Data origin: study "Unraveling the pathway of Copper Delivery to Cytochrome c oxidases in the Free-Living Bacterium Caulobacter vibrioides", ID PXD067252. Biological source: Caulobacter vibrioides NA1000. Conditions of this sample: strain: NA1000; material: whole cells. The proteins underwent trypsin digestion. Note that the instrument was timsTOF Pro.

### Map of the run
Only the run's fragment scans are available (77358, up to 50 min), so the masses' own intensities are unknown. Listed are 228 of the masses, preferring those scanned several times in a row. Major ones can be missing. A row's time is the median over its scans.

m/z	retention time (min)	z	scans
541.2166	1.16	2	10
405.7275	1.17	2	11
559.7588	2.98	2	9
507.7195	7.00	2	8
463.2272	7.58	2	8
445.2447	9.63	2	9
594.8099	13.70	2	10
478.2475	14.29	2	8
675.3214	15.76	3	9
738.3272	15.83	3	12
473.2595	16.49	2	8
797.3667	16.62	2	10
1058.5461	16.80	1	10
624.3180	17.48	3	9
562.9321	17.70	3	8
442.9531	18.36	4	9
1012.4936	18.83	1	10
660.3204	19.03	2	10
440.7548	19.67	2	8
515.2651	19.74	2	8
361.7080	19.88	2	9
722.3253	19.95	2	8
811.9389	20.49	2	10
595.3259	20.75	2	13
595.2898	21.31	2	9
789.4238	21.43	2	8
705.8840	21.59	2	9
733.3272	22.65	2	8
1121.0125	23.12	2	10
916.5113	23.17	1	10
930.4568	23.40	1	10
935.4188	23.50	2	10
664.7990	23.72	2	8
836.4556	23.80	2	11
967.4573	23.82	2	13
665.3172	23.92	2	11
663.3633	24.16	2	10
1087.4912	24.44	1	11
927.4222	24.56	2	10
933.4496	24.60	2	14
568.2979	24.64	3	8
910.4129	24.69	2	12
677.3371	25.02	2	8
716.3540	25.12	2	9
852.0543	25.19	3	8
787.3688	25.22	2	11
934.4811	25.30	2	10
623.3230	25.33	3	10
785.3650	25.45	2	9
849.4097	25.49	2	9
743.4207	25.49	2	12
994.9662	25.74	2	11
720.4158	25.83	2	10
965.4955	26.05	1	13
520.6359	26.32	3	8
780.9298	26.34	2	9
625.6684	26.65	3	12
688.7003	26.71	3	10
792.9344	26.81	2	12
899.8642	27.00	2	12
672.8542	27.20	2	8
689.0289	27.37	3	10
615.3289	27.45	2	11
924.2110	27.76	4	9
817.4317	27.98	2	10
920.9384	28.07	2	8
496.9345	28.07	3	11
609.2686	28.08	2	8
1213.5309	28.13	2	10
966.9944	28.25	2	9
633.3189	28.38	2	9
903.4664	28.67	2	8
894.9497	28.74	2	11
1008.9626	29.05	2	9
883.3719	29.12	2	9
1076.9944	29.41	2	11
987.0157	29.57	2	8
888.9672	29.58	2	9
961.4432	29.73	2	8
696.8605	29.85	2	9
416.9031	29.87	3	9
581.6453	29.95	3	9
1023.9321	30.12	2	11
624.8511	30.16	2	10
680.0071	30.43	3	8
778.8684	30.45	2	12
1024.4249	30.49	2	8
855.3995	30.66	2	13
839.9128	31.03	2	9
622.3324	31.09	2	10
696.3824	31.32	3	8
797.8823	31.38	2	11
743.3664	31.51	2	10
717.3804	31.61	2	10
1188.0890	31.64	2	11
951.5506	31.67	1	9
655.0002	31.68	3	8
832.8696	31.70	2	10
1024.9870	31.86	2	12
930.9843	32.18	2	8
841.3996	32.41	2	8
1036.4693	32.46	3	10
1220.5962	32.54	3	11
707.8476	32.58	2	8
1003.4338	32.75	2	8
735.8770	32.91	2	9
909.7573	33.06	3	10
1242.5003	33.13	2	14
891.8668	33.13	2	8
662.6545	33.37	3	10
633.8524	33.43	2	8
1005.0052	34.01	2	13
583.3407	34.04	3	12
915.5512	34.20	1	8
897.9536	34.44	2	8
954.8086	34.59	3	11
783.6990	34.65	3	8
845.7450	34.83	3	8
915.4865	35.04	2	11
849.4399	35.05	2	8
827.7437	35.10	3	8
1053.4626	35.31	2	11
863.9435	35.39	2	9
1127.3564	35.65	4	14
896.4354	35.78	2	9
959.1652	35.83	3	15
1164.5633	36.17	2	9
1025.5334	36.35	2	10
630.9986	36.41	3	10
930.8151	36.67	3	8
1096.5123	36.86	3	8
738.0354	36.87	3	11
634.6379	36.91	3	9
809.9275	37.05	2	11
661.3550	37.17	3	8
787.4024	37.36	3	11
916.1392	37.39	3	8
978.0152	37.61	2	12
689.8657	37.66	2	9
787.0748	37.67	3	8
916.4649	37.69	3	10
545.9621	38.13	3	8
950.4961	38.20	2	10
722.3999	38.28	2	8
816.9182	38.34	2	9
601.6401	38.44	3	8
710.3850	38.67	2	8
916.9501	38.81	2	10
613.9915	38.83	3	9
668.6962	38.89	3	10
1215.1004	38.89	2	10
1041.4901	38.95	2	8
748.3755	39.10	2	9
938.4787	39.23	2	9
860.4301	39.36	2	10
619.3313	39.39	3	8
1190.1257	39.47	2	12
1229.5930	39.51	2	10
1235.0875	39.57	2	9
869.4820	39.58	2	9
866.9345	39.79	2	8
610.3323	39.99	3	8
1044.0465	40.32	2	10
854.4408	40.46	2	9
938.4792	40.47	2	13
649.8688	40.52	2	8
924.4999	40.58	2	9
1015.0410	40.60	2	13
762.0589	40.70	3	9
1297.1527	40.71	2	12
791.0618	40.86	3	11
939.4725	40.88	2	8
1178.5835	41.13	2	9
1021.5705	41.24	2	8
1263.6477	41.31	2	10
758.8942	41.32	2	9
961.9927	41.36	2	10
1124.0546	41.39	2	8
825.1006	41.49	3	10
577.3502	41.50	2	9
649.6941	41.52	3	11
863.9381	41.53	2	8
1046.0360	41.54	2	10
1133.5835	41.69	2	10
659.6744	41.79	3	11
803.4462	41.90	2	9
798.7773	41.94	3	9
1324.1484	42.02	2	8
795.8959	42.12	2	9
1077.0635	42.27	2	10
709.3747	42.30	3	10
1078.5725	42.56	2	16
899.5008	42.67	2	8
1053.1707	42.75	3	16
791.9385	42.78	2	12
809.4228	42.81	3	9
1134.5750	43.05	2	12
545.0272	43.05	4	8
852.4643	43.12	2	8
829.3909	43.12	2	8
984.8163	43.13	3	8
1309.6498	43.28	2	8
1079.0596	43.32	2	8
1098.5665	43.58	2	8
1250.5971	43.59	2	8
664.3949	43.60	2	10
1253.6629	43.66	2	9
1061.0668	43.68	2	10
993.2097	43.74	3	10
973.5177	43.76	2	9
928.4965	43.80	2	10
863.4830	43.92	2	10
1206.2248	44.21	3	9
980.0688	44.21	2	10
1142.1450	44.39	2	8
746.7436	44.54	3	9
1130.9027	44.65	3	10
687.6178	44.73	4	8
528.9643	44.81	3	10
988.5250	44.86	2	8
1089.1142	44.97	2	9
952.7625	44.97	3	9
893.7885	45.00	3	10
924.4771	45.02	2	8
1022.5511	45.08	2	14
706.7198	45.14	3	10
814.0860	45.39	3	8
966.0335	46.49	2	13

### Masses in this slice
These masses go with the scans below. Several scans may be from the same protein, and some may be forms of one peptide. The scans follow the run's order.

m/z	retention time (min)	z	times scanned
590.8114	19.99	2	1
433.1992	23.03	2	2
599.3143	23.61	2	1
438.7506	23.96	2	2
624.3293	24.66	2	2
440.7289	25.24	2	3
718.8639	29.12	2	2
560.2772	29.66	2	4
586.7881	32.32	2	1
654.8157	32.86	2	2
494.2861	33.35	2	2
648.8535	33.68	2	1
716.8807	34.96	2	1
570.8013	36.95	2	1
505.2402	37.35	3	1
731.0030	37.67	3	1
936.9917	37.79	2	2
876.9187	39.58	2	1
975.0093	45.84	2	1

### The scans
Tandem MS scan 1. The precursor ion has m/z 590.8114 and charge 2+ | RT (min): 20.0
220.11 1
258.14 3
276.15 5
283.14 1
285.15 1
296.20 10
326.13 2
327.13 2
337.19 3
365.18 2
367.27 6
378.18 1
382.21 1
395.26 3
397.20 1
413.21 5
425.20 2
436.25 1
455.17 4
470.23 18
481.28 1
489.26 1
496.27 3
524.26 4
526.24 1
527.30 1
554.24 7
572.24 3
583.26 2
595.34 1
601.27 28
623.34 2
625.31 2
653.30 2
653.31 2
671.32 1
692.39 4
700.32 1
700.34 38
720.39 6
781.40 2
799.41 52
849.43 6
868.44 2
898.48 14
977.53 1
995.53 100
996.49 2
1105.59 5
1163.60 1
Peak annotations: 276.15 is y2 +EK, 413.21 is y3 +H, 470.23 is y4 +G, 601.27 is y5 +M, 700.34 is y6 +V, 799.41 is y7 +V, 898.48 is y8 +V, 995.53 is y9 +P, 283.14 is b3 +GQP, 382.21 is b4 +V, 481.28 is b5 +V, 258.14 is y2-18, 781.40 is y7-18, 977.53 is y9-18, 489.26 is y9-18(2+), 1105.59 is y10-18, 365.18 is b4-17, 296.20 is internal-PVV, 326.13 is internal-MGH, 395.26 is internal-PVVV, 425.20 is internal-VMGH, 455.17 is internal-MGHE
Sequence: GQPVVVMGHEK
Conf.: very strong, 99%

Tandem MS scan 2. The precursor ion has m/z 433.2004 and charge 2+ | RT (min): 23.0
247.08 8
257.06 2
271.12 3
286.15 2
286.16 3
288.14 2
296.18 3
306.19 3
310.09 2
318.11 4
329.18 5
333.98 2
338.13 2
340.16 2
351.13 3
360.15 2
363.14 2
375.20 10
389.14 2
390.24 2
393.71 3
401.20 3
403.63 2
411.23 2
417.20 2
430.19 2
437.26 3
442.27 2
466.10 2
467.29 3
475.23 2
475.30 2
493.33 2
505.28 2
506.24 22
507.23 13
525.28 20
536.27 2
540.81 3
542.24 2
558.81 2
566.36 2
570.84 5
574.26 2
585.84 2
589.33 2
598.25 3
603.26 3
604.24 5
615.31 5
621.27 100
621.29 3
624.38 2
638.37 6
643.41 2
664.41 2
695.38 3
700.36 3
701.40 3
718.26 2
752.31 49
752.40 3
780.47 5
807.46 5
Peak annotations: 375.20 is y3 +AER, 506.24 is y4 +M, 621.27 is y5 +D, 752.31 is y6 +M, 286.15 is y2-18, 603.26 is y5-18, 604.24 is y5-17, 247.08 is internal-MD
Sequence: LMDMAER
Conf.: very strong, 99%

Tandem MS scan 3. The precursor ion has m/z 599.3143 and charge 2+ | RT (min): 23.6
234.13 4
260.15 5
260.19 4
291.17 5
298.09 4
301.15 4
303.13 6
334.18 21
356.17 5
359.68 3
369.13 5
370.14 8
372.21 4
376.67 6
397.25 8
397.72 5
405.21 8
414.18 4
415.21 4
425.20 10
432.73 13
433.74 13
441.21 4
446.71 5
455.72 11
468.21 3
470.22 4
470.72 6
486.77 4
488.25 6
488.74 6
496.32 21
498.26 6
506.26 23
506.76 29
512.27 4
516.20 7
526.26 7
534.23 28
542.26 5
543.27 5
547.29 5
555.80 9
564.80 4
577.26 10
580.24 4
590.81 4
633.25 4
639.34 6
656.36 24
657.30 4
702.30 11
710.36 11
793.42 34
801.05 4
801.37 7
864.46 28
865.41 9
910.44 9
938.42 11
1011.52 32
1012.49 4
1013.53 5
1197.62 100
Peak annotations: 260.19 is y2 +LK, 397.25 is y3 +H, 496.32 is y4 +V, 656.36 is y5 +C[Carbamidomethyl], 793.42 is y6 +H, 864.46 is y7 +A, 432.73 is y7(2+), 1011.52 is y8 +F, 506.26 is y8(2+), 555.80 is y9(2+) +V, 334.18 is b3 +SVF, 405.21 is b4 +A, 702.30 is b6 +HC[Carbamidomethyl], 801.37 is b7 +V, 938.42 is b8 +H, 526.26 is b9(2+) +L, 639.34 is y5-17, 547.29 is y9-17(2+), 910.44 is a8, 590.81 is prec-17(2+), 1197.62 is prec, 356.17 is internal-FAH, 369.13 is internal-AHC[Carbamidomethyl], 516.20 is internal-FAHC[Carbamidomethyl], 534.23 is internal-HC[Carbamidomethyl]VH, 506.76 is y8(2+)+i
Sequence: SVFAHC[Carbamidomethyl]VHLK
Conf.: very strong, 99%

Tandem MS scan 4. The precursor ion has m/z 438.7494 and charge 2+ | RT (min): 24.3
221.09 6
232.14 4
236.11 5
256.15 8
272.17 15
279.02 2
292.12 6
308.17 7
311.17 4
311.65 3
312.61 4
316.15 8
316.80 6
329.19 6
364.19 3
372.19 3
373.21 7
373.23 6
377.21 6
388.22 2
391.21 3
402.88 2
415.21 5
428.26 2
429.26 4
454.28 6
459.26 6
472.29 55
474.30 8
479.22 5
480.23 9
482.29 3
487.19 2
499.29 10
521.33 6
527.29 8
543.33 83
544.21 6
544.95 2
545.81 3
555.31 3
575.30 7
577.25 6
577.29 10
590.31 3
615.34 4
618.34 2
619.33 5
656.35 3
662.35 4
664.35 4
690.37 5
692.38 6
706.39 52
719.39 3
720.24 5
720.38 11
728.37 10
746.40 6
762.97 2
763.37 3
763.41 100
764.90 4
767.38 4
Peak annotations: 272.17 is y2 +PR, 373.21 is y3 +T, 472.29 is y4 +V, 543.33 is y5 +A, 706.39 is y6 +Y, 763.41 is y7 +G, 454.28 is y4-18, 221.09 is internal-GY
Sequence: LGYAVTPR
Conf.: very strong, 99%

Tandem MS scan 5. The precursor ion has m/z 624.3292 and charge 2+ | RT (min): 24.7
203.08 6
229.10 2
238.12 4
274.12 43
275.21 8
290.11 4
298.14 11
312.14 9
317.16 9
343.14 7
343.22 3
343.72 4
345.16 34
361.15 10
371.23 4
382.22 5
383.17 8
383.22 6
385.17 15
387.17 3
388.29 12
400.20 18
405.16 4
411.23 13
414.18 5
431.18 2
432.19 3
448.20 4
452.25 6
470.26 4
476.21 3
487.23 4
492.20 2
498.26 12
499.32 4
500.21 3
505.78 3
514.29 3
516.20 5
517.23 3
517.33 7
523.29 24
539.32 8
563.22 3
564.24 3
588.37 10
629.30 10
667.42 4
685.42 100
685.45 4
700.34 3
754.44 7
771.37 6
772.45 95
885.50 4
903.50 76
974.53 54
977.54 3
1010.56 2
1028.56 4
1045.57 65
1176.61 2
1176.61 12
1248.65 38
Peak annotations: 275.21 is y2 +KK, 388.29 is y3 +L, 517.33 is y4 +E, 588.37 is y5 +A, 685.42 is y6 +P, 343.22 is y6(2+), 772.45 is y7 +S, 903.50 is y8 +M, 452.25 is y8(2+), 974.53 is y9 +A, 1045.57 is y10 +A, 523.29 is y10(2+), 1176.61 is y11 +M, 203.08 is b2 +AM, 274.12 is b3 +A, 345.16 is b4 +A, 499.32 is y4-18, 667.42 is y6-18, 754.44 is y7-18, 885.50 is y8-18, 514.29 is y10-18(2+), 317.16 is a4, 290.11 is internal-AMS, 298.14 is internal-PAE, 361.15 is internal-AAMS, 385.17 is internal-SPAE, 387.17 is internal-AMSP, 405.16 is internal-MAAM, 411.23 is internal-PAEL, 539.32 is internal-PAELK
Sequence: AMAAMSPAELKK
Conf.: very strong, 99%

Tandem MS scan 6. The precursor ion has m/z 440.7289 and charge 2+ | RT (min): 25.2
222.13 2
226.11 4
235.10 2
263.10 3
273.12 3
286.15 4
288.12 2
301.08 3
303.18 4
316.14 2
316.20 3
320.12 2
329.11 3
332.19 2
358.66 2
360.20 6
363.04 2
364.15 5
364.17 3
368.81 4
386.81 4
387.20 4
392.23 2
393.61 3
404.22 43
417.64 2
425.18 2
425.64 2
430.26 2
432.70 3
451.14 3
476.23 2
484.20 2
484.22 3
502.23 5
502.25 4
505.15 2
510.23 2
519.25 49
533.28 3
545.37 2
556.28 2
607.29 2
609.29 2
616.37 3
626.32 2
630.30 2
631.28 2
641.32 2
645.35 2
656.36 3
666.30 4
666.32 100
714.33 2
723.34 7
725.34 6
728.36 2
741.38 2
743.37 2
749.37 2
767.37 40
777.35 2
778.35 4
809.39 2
Peak annotations: 303.18 is y3 +AGR, 404.22 is y4 +T, 519.25 is y5 +D, 666.32 is y6 +F, 767.37 is y7 +T, 286.15 is y3-17, 288.12 is internal-DTA
Sequence: LTFDTAGR
Conf.: very strong, 99%

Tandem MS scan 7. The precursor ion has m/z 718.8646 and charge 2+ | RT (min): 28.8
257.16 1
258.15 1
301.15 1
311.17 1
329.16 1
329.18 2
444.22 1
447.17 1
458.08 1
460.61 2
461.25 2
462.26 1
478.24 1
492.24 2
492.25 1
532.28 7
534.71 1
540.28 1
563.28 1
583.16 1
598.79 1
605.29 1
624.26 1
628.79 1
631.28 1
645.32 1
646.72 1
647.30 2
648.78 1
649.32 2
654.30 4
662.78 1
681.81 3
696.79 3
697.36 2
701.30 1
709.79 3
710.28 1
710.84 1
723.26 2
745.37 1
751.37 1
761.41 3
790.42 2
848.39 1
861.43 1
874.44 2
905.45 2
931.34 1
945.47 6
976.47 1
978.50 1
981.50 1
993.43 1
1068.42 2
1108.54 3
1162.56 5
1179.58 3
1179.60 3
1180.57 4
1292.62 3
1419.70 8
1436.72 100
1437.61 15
Peak annotations: 461.25 is y3 +WQK, 532.28 is y4 +A, 874.44 is y7 +NLD, 945.47 is y8 +A, 1108.54 is y9 +Y, 1179.58 is y10 +A, 258.15 is b2 +KE, 329.18 is b3 +A, 492.25 is b4 +Y, 563.28 is b5 +A, 790.42 is b7 +NL, 905.45 is b8 +D, 976.47 is b9 +A, 1162.56 is b10 +W, 444.22 is y3-17, 311.17 is b3-18, 1436.72 is prec, 1180.57 is y10+i
Sequence: KEAYANLDAWQK
Conf.: very strong, 99%

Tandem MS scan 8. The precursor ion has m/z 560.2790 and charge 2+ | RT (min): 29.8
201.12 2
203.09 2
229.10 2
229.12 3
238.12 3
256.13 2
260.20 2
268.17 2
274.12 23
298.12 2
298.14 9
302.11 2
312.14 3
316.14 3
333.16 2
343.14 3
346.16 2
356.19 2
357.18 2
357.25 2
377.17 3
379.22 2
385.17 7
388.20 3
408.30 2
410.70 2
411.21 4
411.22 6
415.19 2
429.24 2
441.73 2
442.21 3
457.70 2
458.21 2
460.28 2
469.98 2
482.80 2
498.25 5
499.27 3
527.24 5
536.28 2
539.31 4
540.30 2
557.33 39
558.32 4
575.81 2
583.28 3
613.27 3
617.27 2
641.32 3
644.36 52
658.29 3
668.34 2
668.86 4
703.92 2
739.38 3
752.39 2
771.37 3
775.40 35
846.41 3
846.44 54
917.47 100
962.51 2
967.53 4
Against scan 5, this peptide measures about 128.10 Da lighter. Shared peaks include that scan's b2 and b3. Shifted by that mass: that scan's y3 to 260.20 (y2 here), y5 to 460.28 (y4 here), y6 to 557.33 (y5 here), y7 to 644.36 (y6 here), y8 to 775.40 (y7 here).
Peak annotations: 260.20 is y2 +LK, 460.28 is y4 +AE, 557.33 is y5 +P, 644.36 is y6 +S, 775.40 is y7 +M, 388.20 is y7(2+), 846.44 is y8 +A, 917.47 is y9 +A, 203.09 is b2 +AM, 274.12 is b3 +A, 540.30 is y5-17, 298.12 is internal-MSP-18, 298.14 is internal-PAE, 316.14 is internal-MSP, 385.17 is internal-SPAE
Sequence: AMAAMSPAELK
Conf.: very strong, 99%

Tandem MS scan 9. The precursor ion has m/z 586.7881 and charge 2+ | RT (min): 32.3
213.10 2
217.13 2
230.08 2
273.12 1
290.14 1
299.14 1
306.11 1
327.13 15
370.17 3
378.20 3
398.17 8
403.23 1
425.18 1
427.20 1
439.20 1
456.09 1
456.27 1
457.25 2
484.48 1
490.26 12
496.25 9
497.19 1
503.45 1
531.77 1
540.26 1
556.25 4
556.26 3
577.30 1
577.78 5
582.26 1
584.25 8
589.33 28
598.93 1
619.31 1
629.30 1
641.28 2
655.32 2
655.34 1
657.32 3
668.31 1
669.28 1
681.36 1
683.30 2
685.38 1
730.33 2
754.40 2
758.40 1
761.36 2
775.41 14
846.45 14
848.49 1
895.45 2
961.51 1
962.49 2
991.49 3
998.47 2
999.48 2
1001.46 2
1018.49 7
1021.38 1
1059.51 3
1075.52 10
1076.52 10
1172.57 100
Peak annotations: 290.14 is y2 +DR, 403.23 is y3 +I, 490.26 is y4 +S, 589.33 is y5 +V, 775.41 is y6 +W, 846.45 is y7 +A, 1018.49 is y9 +GD, 1075.52 is y10 +G, 327.13 is b4, 398.17 is b5 +A, 584.25 is b6 +W, 683.30 is b7 +V, 998.47 is b10 +SID, 273.12 is y2-17, 758.40 is y6-17, 1001.46 is y9-17, 299.14 is a4, 370.17 is a5, 655.32 is a7, 577.78 is prec-18(2+), 1172.57 is prec, 230.08 is internal-GGD, 999.48 is b10+i, 1076.52 is y10+i
Sequence: PGGDAWVSIDR
Conf.: very strong, 99%

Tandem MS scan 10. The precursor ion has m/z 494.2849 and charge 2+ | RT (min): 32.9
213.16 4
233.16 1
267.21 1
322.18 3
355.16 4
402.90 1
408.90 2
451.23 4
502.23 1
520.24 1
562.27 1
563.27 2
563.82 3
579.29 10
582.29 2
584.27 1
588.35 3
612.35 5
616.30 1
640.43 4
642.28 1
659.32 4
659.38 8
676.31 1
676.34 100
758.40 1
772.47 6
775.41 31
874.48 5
Peak annotations: 322.18 is y2 +FR, 451.23 is y3 +E, 579.29 is y4 +Q, 676.34 is y5 +P, 775.41 is y6 +V, 874.48 is y7 +V, 213.16 is b2 +IV, 562.27 is y4-17, 659.32 is y5-17, 355.16 is internal-PQE, 502.23 is internal-PQEF
Sequence: IVVPQEFR
Conf.: very strong, 99%

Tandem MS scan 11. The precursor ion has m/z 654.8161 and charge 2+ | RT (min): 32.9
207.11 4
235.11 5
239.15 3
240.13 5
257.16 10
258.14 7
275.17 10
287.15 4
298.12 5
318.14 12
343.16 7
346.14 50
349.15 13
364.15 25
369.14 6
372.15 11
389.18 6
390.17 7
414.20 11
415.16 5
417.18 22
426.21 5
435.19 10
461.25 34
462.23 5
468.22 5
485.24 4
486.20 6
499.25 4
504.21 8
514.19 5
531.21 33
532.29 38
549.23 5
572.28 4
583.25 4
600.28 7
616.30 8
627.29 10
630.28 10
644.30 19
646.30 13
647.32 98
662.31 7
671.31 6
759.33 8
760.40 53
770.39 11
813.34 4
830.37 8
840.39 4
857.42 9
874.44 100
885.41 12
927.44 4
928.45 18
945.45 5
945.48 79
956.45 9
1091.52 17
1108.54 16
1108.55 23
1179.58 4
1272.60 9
Against scan 7, the neutral mass is about 128.10 Da lighter. Recurring here: that scan's y3, y4, y7, y8, y9 and y10. Shifted by that mass: that scan's b4 to 364.15 (b3 here), b5 to 435.19 (b4 here), b7 to 662.31 (b6 here).
Peak annotations: 275.17 is y2 +QK, 461.25 is y3 +W, 532.29 is y4 +A, 647.32 is y5 +D, 760.40 is y6 +L, 874.44 is y7 +N, 945.48 is y8 +A, 1108.54 is y9 +Y, 1179.58 is y10 +A, 364.15 is b3 +EAY, 435.19 is b4 +A, 549.23 is b5 +N, 662.31 is b6 +L, 257.16 is y2-18, 258.14 is y2-17, 857.42 is y7-17, 928.45 is y8-17, 1091.52 is y9-17, 346.14 is b3-18, 417.18 is b4-18, 644.30 is b6-18, 759.33 is b7-18, 830.37 is b8-18, 646.30 is prec-17(2+), 207.11 is internal-AY-28, 235.11 is internal-AY, 343.16 is internal-NLD, 349.15 is internal-YAN, 414.20 is internal-ANLD, 462.23 is internal-YANL
Sequence: EAYANLDAWQK
Conf.: very strong, 99%

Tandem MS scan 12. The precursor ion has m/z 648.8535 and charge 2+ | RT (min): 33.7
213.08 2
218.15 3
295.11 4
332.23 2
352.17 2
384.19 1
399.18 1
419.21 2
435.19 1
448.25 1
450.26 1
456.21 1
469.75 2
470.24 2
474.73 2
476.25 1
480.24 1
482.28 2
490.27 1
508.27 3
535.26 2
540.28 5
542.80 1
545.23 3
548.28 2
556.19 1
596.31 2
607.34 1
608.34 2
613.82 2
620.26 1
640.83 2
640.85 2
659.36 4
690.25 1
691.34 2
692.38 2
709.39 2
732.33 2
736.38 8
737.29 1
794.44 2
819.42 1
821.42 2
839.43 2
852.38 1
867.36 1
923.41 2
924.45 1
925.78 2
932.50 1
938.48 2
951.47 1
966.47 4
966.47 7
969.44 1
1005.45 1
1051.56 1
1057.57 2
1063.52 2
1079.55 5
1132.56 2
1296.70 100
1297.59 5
Peak annotations: 218.15 is y2 +AK, 508.27 is b4, 607.34 is b5 +V, 736.38 is b6 +E, 419.21 is b7(2+) +T, 966.47 is b8 +E, 1079.55 is b9 +L, 540.28 is b9(2+), 819.42 is b7-18, 474.73 is b8-18(2+), 1132.56 is b10-18, 1051.56 is a9, 1296.70 is prec
Sequence: RFGFVETELAK
Conf.: very strong, 99%

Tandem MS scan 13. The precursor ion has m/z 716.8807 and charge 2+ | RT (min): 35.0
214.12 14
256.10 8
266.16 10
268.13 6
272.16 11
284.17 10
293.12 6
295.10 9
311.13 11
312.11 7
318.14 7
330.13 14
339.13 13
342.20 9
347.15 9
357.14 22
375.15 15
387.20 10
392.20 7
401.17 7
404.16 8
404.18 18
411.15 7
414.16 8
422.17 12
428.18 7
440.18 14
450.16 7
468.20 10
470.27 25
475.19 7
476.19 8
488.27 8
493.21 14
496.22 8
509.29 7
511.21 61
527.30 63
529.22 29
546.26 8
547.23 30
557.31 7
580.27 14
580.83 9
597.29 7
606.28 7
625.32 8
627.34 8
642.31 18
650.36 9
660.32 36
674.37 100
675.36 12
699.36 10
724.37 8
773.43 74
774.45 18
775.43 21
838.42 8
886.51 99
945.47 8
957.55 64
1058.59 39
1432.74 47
Peak annotations: 284.17 is y2 +HK, 470.27 is y4 +SV, 527.30 is y5 +G, 674.37 is y6 +F, 773.43 is y7 +V, 886.51 is y8 +L, 957.55 is y9 +A, 1058.59 is y10 +T, 375.15 is b4, 476.19 is b5 +T, 547.23 is b6 +A, 660.32 is b7 +L, 266.16 is y2-18, 509.29 is y5-18, 650.36 is y13-18(2+), 256.10 is b3-18, 357.14 is b4-18, 529.22 is b6-18, 642.31 is b7-18, 945.47 is b10-18, 347.15 is a4, 1432.74 is prec
Sequence: N[Deamidated]GTTTALVFGSVHK
Conf.: strong, 95%

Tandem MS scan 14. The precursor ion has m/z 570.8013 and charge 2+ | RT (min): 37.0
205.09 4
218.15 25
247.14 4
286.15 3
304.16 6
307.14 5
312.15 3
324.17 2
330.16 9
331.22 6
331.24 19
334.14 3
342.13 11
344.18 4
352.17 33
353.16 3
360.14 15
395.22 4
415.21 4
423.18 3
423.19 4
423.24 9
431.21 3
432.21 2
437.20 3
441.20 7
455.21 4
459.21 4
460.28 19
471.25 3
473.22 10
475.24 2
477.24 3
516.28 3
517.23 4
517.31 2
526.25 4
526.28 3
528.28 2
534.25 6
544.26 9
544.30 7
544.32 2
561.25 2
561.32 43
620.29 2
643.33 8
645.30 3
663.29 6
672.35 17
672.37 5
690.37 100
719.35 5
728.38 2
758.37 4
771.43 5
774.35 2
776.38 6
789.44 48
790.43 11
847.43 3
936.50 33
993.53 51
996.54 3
Peak annotations: 218.15 is y2 +AK, 331.24 is y3 +L, 460.28 is y4 +E, 561.32 is y5 +T, 690.37 is y6 +E, 789.44 is y7 +V, 395.22 is y7(2+), 936.50 is y8 +F, 993.53 is y9 +G, 205.09 is b2 +FG, 352.17 is b3 +F, 544.30 is y5-17, 672.35 is y6-18, 771.43 is y7-18, 324.17 is a3, 247.14 is internal-FV, 342.13 is internal-ETE-18, 344.18 is internal-TEL, 360.14 is internal-ETE, 459.21 is internal-VETE, 473.22 is internal-ETEL, 477.24 is internal-FVET
Sequence: FGFVETELAK
Conf.: very strong, 99%

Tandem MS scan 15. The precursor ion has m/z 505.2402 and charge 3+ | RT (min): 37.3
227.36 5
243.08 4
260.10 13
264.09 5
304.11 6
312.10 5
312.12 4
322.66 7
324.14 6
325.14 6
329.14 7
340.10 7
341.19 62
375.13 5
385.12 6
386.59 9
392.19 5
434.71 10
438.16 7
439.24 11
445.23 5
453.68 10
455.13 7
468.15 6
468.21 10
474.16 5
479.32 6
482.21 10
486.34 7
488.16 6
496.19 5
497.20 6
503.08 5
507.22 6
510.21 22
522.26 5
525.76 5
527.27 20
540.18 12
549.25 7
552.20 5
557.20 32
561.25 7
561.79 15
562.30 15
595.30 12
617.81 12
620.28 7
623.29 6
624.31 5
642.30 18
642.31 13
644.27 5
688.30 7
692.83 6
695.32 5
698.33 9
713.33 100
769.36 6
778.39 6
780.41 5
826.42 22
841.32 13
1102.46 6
Peak annotations: 341.19 is y3 +HGK, 527.27 is y4 +W, 642.30 is y5 +D, 713.33 is y6 +A, 826.42 is y7 +I, 692.83 is y12(2+), 688.30 is b6, 695.32 is y6-18, 557.20 is b5-18, 375.13 is internal-DMQ, 496.19 is internal-DWHG, 510.21 is internal-ADWH
Sequence: EDMQALIADWHGK
Conf.: very strong, 99%

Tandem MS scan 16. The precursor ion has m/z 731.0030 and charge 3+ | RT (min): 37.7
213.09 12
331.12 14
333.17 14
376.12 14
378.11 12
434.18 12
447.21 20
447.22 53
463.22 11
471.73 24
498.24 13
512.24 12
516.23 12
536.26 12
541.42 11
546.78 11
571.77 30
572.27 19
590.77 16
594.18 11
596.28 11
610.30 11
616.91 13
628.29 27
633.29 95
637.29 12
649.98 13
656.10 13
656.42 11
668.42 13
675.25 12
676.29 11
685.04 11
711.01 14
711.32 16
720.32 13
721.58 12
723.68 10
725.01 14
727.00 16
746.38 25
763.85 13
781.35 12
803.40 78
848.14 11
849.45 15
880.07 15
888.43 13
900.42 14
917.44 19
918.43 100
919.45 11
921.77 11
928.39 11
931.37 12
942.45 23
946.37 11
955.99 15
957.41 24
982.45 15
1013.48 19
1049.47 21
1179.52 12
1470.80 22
Peak annotations: 333.17 is y3 +DAK, 447.22 is y4 +N, 633.29 is y5 +W, 746.38 is y6 +L, 803.40 is y7 +G, 918.43 is y8 +D, 1049.47 is y9 +M, 942.45 is b9, 471.73 is b9(2+), 1013.48 is b10 +A, 571.77 is b11(2+) +E, 637.29 is b12(2+) +M, 900.42 is y8-18, 516.23 is y9-18(2+), 463.22 is b9-17(2+), 498.24 is b10-18(2+), 628.29 is b12-18(2+), 725.01 is prec-18(3+), 213.09 is internal-PD, 376.12 is internal-EMD
Sequence: GKTPDQSDLAEMDGLWNDAK
Conf.: strong, 90%

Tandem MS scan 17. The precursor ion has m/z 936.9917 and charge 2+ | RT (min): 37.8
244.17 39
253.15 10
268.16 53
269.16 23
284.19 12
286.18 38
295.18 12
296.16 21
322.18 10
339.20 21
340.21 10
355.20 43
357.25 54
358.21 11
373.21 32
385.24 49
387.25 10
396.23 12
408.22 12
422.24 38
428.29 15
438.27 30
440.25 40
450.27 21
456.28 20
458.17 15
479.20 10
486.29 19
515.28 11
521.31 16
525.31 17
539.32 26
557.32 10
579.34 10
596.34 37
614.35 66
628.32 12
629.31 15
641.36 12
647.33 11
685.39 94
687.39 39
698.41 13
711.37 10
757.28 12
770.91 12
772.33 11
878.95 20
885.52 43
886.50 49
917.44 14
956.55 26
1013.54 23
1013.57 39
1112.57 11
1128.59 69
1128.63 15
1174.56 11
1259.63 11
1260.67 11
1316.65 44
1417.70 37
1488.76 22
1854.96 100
Peak annotations: none made
Sequence: none found

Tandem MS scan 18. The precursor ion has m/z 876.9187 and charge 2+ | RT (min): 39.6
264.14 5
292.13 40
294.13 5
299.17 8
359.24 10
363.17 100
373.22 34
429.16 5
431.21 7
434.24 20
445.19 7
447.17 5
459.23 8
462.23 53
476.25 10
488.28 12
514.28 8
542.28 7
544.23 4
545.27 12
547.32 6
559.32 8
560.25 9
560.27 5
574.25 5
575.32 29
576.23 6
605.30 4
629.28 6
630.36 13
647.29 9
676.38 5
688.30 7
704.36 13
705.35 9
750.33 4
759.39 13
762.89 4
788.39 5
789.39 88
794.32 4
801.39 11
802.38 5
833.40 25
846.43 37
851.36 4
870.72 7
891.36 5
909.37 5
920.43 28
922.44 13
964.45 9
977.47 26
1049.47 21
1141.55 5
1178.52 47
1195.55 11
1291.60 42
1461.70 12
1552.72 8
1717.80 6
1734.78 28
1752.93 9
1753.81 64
Peak annotations: 373.22 is y3 +PTR, 545.27 is y5 +GD, 789.39 is y7 +PF, 920.43 is y8 +M, 1049.47 is y9 +E, 1178.52 is y10 +E, 1291.60 is y11 +I, 1461.70 is y13 +AV, 292.13 is b2 +YQ, 363.17 is b3 +A, 462.23 is b4 +V, 575.32 is b5 +I, 704.36 is b6 +E, 833.40 is b7 +E, 964.45 is b8 +M, 264.14 is a2, 434.24 is a4, 547.32 is a5, 299.17 is internal-QAV
Sequence: YQAVIEEMPFGDPTR
Conf.: very strong, 99%
Probable second peptide in the scan: TTLDESMMSEAAEIAR (2+), giving 359.24 is y3, 431.21 is b4, 488.28 is y4, 559.32 is y5, 560.25 is b5, 630.36 is y6, 647.29 is b6, 759.39 is y7, 846.43 is y8, 909.37 is b8, 977.47 is y9, 1195.55 is y11

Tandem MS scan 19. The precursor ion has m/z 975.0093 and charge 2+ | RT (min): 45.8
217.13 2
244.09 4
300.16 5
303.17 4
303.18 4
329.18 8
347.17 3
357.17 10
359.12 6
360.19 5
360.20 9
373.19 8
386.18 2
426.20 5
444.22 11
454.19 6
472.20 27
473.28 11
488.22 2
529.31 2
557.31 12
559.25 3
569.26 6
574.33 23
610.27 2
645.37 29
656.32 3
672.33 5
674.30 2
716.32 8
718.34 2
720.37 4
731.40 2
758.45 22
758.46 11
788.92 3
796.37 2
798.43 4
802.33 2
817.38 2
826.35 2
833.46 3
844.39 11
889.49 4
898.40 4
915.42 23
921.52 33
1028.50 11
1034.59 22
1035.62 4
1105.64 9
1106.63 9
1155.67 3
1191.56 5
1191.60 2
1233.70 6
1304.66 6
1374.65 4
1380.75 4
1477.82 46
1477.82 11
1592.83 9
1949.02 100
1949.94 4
Peak annotations: 303.18 is y3 +GAR, 360.20 is y4 +G, 473.28 is y5 +L, 574.33 is y6 +T, 645.37 is y7 +A, 758.45 is y8 +L, 921.52 is y9 +Y, 1034.59 is y10 +L, 1105.64 is y11 +A, 1233.70 is y12 +Q, 1380.75 is y13 +F, 1477.82 is y14 +P, 1592.83 is y15 +D, 244.09 is b3 +GDA, 357.17 is b4 +L, 472.20 is b5 +D, 569.26 is b6 +P, 716.32 is b7 +F, 844.39 is b8 +Q, 915.42 is b9 +A, 1028.50 is b10 +L, 1191.56 is b11 +Y, 1304.66 is b12 +L, 557.31 is y6-17, 454.19 is b5-18, 898.40 is b9-17, 329.18 is a4, 1949.02 is prec, 300.16 is internal-DAL, 444.22 is internal-PFQA, 488.22 is internal-DPFQ, 720.37 is internal-PFQALY, 1106.63 is y11+i
Sequence: GDALDPFQALYLATLGGAR
Conf.: very strong, 99%

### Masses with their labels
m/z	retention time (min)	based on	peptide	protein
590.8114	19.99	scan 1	GQPVVVMGHEK	accA
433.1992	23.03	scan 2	LMDMAER	accA
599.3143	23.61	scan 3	SVFAHC[Carbamidomethyl]VHLK	Guanine deaminase (A0A0H3CCV3)
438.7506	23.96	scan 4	LGYAVTPR	Guanine deaminase (A0A0H3CCV3)
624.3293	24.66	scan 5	AMAAMSPAELKK	accA
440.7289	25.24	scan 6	LTFDTAGR	mraZ
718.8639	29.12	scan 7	KEAYANLDAWQK	accA
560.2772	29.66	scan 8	AMAAMSPAELK	accA
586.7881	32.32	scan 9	PGGDAWVSIDR	PepSY-associated transmembrane protein (A0A0H3CCE6)
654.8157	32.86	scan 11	EAYANLDAWQK	accA
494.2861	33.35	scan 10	IVVPQEFR	mraZ
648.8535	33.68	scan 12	RFGFVETELAK	Nucleoside triphosphate pyrophosphohydrolase (A0A0H3C8A3)
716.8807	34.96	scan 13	N[Deamidated]GTTTALVFGSVHK	Guanine deaminase (A0A0H3CCV3)
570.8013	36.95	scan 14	FGFVETELAK	Nucleoside triphosphate pyrophosphohydrolase (A0A0H3C8A3)
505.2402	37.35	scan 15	EDMQALIADWHGK	Guanine deaminase (A0A0H3CCV3)
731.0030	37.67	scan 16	GKTPDQSDLAEMDGLWNDAK	Nucleoside triphosphate pyrophosphohydrolase (A0A0H3C8A3)
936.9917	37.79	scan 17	unassigned	-
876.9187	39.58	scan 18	YQAVIEEMPFGDPTR	mraZ
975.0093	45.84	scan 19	GDALDPFQALYLATLGGAR	Guanine deaminase (A0A0H3CCV3)

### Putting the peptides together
- Scans 1, 2, 5, 7, 8 and 11: 6 peptides of Acetyl-coenzyme A carboxylase carboxyl transferase subunit alpha (accA, B8H2N7). These scans cover residues 50-61, 108-118, 144-150 and 294-305 of its 320 residues.
- Scans 3, 4, 13, 15 and 19: 5 peptides of Guanine deaminase (CCNA_02699, A0A0H3CCV3). These scans cover residues 123-136, 177-189, 192-199, 262-271 and 341-359 of its 428 residues.
- Scans 6, 10 and 18: 3 peptides of Transcriptional regulator MraZ (mraZ, B8H0A3). These scans cover residues 16-23, 55-69 and 83-90 of its 156 residues.
- Scans 12, 14 and 16: 3 peptides of Nucleoside triphosphate pyrophosphohydrolase (CCNA_01821, A0A0H3C8A3). These scans cover residues 238-248 and 250-269 of its 275 residues.